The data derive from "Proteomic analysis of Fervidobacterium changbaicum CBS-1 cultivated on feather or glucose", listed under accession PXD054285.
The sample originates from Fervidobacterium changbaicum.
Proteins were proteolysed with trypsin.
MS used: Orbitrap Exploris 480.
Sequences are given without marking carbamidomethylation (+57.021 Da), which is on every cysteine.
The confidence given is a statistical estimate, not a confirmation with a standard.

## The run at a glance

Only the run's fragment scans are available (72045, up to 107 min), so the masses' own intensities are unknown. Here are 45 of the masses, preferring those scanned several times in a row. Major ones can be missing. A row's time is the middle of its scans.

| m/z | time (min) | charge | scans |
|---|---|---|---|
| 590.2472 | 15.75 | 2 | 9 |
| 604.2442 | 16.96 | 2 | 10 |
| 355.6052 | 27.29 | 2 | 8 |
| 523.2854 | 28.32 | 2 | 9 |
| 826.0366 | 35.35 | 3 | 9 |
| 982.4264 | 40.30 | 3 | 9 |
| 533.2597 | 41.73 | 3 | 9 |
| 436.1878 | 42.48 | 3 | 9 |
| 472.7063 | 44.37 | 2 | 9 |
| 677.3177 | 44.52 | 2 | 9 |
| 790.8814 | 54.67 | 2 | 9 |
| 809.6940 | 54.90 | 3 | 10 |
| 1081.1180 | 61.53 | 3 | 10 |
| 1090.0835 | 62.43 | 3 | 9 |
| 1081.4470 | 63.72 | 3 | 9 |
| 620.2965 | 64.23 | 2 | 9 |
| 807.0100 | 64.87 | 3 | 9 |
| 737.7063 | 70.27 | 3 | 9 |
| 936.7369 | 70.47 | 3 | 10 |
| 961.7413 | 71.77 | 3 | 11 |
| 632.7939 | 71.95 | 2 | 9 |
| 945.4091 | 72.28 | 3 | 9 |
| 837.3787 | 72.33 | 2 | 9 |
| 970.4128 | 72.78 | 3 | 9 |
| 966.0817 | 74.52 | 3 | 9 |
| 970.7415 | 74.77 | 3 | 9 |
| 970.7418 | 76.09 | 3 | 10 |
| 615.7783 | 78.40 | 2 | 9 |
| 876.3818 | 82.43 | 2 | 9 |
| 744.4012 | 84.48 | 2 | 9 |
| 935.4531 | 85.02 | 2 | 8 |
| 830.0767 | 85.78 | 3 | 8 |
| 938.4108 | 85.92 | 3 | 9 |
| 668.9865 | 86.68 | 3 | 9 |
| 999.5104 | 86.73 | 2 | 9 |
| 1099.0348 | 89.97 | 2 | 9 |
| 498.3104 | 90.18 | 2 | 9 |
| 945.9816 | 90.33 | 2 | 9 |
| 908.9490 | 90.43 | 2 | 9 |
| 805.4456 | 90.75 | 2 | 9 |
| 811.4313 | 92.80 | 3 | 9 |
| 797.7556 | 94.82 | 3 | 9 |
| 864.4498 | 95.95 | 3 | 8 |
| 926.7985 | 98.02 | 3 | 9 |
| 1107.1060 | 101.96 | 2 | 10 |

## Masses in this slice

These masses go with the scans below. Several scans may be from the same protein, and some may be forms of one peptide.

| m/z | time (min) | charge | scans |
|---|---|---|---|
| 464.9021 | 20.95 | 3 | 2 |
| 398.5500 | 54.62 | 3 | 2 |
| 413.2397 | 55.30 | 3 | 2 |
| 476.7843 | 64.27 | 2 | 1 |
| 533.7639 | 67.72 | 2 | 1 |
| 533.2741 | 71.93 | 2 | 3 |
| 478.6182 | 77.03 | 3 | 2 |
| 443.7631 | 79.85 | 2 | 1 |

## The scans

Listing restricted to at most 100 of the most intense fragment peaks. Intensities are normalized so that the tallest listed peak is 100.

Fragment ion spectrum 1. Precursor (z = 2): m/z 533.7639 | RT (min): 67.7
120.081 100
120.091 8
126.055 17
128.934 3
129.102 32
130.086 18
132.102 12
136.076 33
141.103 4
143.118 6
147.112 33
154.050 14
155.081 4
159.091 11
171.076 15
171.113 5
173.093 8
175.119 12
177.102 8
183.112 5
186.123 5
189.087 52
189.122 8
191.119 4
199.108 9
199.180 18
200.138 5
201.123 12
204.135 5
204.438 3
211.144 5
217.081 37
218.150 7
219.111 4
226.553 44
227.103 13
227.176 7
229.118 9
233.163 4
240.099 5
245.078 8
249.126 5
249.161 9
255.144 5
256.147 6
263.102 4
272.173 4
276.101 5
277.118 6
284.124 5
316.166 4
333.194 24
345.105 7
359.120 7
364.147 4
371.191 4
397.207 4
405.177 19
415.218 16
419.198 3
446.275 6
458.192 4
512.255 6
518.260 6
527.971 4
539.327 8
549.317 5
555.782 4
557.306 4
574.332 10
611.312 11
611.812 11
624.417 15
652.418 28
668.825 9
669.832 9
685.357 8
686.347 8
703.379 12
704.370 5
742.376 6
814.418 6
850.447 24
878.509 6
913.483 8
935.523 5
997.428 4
Peptide call: SEFEQLWK
Match confidence: 99%
Annotation: 120.08 = imm. F, 129.10 = y(1)-H2O, 130.09 = y(1)-NH3, 147.11 = y(1), 159.09 = imm. W, 189.09 = a(2), 217.08 = b(2), 316.17 = y(2)-NH3, 333.19 = y(2), 364.15 = b(3), 371.19 = internal-EQL, 405.18 = internal-FEQ, 446.28 = y(3), 518.26 = internal-FEQL, 557.31 = y(4)-NH3, 574.33 = y(4), 685.36 = y(5)-H2O, 686.35 = y(5)-NH3, 703.38 = y(5), 850.45 = y(6)

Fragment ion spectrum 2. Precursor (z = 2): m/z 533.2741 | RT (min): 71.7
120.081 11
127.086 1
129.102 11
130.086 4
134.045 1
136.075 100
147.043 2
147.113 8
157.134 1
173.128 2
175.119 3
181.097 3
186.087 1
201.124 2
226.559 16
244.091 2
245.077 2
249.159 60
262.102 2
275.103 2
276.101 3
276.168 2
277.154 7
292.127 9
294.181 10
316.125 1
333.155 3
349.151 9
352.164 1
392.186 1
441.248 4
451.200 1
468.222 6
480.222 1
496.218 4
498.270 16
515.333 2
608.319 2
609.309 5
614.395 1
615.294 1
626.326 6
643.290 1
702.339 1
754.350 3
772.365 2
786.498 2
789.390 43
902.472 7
Peptide call: YIYQGFFK
Match confidence: 99%
Annotation: 120.08 = imm. F, 129.10 = y(1)-H2O, 130.09 = y(1)-NH3, 136.08 = imm. Y, 147.11 = y(1), 186.09 = internal-QG, 249.16 = a(2), 276.17 = y(2)-H2O, 277.15 = b(2), 292.13 = internal-YQ, 294.18 = y(2), 333.16 = internal-QGF, 349.15 = internal-YQG, 352.16 = internal-GFF, 441.25 = y(3), 480.22 = internal-QGFF, 496.22 = internal-YQGF, 498.27 = y(4), 626.33 = y(5), 754.35 = b(6)-H2O, 772.37 = b(6), 789.39 = y(6), 902.47 = y(7)

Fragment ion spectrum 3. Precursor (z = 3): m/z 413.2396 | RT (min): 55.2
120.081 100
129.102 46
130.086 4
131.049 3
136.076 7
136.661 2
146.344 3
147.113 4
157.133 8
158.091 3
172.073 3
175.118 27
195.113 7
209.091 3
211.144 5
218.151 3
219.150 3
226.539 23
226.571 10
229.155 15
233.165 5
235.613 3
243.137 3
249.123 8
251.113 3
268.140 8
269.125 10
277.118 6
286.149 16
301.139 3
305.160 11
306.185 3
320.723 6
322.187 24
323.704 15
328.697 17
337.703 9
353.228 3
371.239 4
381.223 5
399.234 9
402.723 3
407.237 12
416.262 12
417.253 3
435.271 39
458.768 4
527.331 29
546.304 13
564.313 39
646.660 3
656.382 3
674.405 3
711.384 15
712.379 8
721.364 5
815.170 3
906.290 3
Peptide call: ERLKFELFR
Match confidence: 99%
Annotation: 120.08 = imm. F, 158.09 = y(1)-NH3, 175.12 = y(1), 249.12 = internal-FE-CO, 268.14 = b(2)-H2O, 269.13 = b(2)-NH3, 277.12 = internal-FE, 286.15 = b(2), 305.16 = y(2)-NH3, 322.19 = y(2), 328.70 = b(5)-H2O++, 337.70 = b(5)++, 371.24 = a(3), 381.22 = b(3)-H2O, 399.23 = b(3), 407.24 = parent-H2O+++, 435.27 = y(3), 458.77 = b(7)++, 527.33 = b(4), 546.30 = y(4)-H2O, 564.31 = y(4), 656.38 = b(5)-H2O, 674.41 = b(5), 711.38 = y(5)

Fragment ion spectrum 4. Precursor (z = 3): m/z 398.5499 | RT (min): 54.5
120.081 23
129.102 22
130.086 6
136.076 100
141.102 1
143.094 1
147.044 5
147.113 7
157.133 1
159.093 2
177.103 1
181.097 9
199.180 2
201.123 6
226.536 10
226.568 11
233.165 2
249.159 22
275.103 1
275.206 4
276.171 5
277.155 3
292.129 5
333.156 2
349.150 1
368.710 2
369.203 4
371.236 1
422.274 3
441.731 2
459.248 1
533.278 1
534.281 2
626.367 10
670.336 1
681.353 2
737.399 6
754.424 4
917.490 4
Relative to scan 2, the neutral mass is about 128.09 Da heavier. The peaks in common include that scan's b(2) and y(1). Moved by the same mass: that scan's y(2) to 422.27 (y(3) here), y(4) to 626.37 (y(5) here), y(5) to 754.42 (y(6) here), y(6) to 917.49 (y(7) here).
Peptide call: YIYQGFFKK
Match confidence: 99%
Annotation: 120.08 = imm. F, 129.10 = y(1)-H2O, 130.09 = y(1)-NH3, 136.08 = imm. Y, 147.11 = y(1), 249.16 = a(2), 275.21 = y(2), 276.17 = internal-FK, 277.16 = b(2), 292.13 = internal-YQ, 333.16 = internal-QGF, 349.15 = internal-YQG, 369.20 = y(6)-NH3++, 422.27 = y(3), 459.25 = y(7)++, 626.37 = y(5), 737.40 = y(6)-NH3, 754.42 = y(6), 917.49 = y(7)

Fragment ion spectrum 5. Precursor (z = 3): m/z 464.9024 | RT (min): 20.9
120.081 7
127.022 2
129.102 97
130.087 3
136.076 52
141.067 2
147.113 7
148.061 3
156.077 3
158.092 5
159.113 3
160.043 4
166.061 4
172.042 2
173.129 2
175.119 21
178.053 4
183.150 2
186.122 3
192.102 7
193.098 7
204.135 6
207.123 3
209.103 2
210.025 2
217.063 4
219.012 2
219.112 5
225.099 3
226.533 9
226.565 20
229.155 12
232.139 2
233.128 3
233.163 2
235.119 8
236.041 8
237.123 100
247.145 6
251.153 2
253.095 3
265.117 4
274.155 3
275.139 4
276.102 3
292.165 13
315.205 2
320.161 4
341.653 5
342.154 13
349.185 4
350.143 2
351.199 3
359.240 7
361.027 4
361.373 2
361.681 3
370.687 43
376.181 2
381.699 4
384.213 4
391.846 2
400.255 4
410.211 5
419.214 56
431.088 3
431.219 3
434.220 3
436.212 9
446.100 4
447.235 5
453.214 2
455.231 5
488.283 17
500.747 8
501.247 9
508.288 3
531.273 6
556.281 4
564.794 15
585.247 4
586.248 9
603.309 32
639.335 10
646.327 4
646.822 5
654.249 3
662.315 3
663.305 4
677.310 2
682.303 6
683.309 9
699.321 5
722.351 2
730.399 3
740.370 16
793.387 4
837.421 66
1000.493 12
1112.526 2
Peptide call: TYKYPHDEALR
Match confidence: 99%
Annotation: 136.08 = imm. Y, 158.09 = y(1)-NH3, 175.12 = y(1), 207.12 = internal-PH-CO, 225.10 = internal-HD-CO, 235.12 = internal-PH, 237.12 = a(2), 253.10 = internal-HD, 265.12 = b(2), 292.17 = internal-YK, 359.24 = y(3), 361.68 = y(6)-H2O++, 370.69 = y(6)++, 376.18 = b(3)-NH3, 410.21 = y(7)-H2O++, 419.21 = y(7)++, 431.22 = y(10)+++, 453.21 = b(7)++, 455.23 = internal-YKY, 488.28 = y(4), 500.75 = y(8)++, 501.25 = y(8)++ isotope, 556.28 = b(4), 564.79 = y(9)++, 603.31 = y(5), 646.33 = y(10)++, 646.82 = y(10)++ isotope, 663.31 = internal-PHDEAL, 722.35 = y(6)-H2O, 740.37 = y(6), 837.42 = y(7), 1000.49 = y(8)

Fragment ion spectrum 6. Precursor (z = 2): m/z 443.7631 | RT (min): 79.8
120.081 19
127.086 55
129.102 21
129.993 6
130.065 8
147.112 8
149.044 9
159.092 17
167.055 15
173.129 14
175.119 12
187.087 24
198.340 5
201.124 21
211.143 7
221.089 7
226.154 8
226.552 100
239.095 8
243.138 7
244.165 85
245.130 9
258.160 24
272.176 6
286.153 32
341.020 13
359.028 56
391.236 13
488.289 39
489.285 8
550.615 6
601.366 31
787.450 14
Peptide call: VWLPFPK
Match confidence: 99%
Annotation: 120.08 = imm. F, 129.10 = y(1)-H2O, 147.11 = y(1), 159.09 = imm. W, 211.14 = internal-LP, 226.15 = y(2)-H2O, 244.17 = y(2), 245.13 = internal-PF, 258.16 = a(2), 286.15 = b(2), 391.24 = y(3), 488.29 = y(4), 601.37 = y(5), 787.45 = y(6)

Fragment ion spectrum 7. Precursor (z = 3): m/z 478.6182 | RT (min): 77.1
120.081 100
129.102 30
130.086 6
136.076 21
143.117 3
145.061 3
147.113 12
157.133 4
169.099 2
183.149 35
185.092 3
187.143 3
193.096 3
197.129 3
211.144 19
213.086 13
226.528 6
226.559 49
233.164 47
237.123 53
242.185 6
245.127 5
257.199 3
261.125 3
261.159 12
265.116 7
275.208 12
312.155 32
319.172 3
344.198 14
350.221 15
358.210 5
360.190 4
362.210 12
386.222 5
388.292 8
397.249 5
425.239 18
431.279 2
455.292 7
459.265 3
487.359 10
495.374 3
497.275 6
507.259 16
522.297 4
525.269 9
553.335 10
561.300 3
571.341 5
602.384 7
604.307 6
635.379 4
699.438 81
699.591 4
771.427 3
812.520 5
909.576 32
Peptide call: FLTYPLPDVLKK
Match confidence: 99%
Annotation: 120.08 = imm. F, 129.10 = y(1)-H2O, 130.09 = y(1)-NH3, 136.08 = imm. Y, 147.11 = y(1), 183.15 = internal-PL-CO, 185.09 = internal-PD-CO, 211.14 = internal-PL, 213.09 = internal-PD, 233.16 = a(2), 237.12 = internal-TY-CO, 242.19 = internal-LK, 257.20 = y(2)-H2O, 261.13 = internal-YP, 261.16 = b(2), 265.12 = internal-TY, 275.21 = y(2), 312.16 = internal-PDV, 344.20 = b(3)-H2O, 350.22 = y(6)++, 362.21 = b(3), 388.29 = y(3), 425.24 = internal-LPDV, 455.29 = y(8)++, 487.36 = y(4), 497.28 = a(4), 507.26 = b(4)-H2O, 525.27 = b(4), 553.34 = internal-PDVLK, 602.38 = y(5), 604.31 = b(5)-H2O, 635.38 = y(11)-NH3++, 699.44 = y(6), 812.52 = y(7), 909.58 = y(8)

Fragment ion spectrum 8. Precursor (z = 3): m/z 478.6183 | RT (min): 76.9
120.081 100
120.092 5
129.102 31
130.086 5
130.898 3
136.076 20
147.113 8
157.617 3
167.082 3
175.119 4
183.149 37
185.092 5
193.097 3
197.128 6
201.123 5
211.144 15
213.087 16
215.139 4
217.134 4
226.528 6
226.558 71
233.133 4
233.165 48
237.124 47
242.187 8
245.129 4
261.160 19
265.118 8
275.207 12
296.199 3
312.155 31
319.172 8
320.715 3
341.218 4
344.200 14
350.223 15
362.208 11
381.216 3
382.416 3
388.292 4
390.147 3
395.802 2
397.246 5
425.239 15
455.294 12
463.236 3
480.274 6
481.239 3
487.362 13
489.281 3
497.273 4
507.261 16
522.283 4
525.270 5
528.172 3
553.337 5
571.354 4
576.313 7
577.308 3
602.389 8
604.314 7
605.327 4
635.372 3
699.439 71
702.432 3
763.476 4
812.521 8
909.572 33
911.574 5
Same precursor as scan 7 and at about the same time. The peaks in common include scan 7's y(3), y(4), y(5), y(6), y(6)++, y(7), y(8) and y(8)++.
Peptide call: FLTYPLPDVLKK
Match confidence: 99%
Annotation: 120.08 = imm. F, 129.10 = y(1)-H2O, 130.09 = y(1)-NH3, 136.08 = imm. Y, 147.11 = y(1), 183.15 = internal-PL-CO, 185.09 = internal-PD-CO, 197.13 = internal-LT-H2O, 211.14 = internal-PL, 213.09 = internal-PD, 215.14 = internal-LT, 233.17 = a(2), 237.12 = internal-TY-CO, 242.19 = internal-LK, 261.16 = b(2), 265.12 = internal-TY, 275.21 = y(2), 312.16 = internal-PDV, 341.22 = y(6)-H2O++, 344.20 = b(3)-H2O, 350.22 = y(6)++, 362.21 = b(3), 388.29 = y(3), 425.24 = internal-LPDV, 455.29 = y(8)++, 487.36 = y(4), 497.27 = a(4), 507.26 = b(4)-H2O, 525.27 = b(4), 553.34 = internal-PDVLK, 602.39 = y(5), 604.31 = b(5)-H2O, 635.37 = b(11)-H2O++, 699.44 = y(6), 812.52 = y(7), 909.57 = y(8)

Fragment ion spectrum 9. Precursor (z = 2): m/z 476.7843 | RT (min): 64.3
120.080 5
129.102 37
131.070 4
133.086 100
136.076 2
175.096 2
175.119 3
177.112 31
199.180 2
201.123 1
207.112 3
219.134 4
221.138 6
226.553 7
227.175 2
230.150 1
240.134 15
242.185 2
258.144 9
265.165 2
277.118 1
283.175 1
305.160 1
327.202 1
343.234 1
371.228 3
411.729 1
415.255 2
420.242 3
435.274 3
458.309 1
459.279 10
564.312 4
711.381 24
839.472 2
Against scan 3, this peptide measures about 285.14 Da lighter. The peaks in common include scan 3's y(1), y(3), y(4) and y(5). Shifted by that mass: that scan's b(4) to 242.19 (b(2) here).
Peptide call: LKFELFR
Match confidence: 99%
Annotation: 120.08 = imm. F, 175.12 = y(1), 242.19 = b(2), 305.16 = y(2)-NH3, 411.73 = y(6)-NH3++, 420.24 = y(6)++, 435.27 = y(3), 564.31 = y(4), 711.38 = y(5), 839.47 = y(6)

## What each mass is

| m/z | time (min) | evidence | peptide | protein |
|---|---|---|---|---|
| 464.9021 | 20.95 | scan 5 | TYKYPHDEALR | Transglutaminase domain-containing protein (A0ABX5QUS8) |
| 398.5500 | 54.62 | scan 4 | YIYQGFFKK | Transglutaminase domain-containing protein (A0ABX5QUS8) |
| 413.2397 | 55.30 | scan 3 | ERLKFELFR | Transglutaminase domain-containing protein (A0ABX5QUS8) |
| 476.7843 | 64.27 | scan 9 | LKFELFR | Transglutaminase domain-containing protein (A0ABX5QUS8) |
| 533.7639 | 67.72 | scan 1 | SEFEQLWK | Transglutaminase domain-containing protein (A0ABX5QUS8) |
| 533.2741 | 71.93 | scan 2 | YIYQGFFK | Transglutaminase domain-containing protein (A0ABX5QUS8) |
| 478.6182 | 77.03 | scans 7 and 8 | FLTYPLPDVLKK | Transglutaminase domain-containing protein (A0ABX5QUS8) |
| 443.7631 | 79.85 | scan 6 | VWLPFPK | Transglutaminase domain-containing protein (A0ABX5QUS8) |

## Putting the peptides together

- Scans 1, 2, 3, 4, 5, 6, 7, 8 and 9: 8 peptides of Transglutaminase domain-containing protein (CBS1_07570, A0ABX5QUS8). These scans cover residues 3-23, 42-50, 57-67, 79-86 and 169-175 of its 445 residues.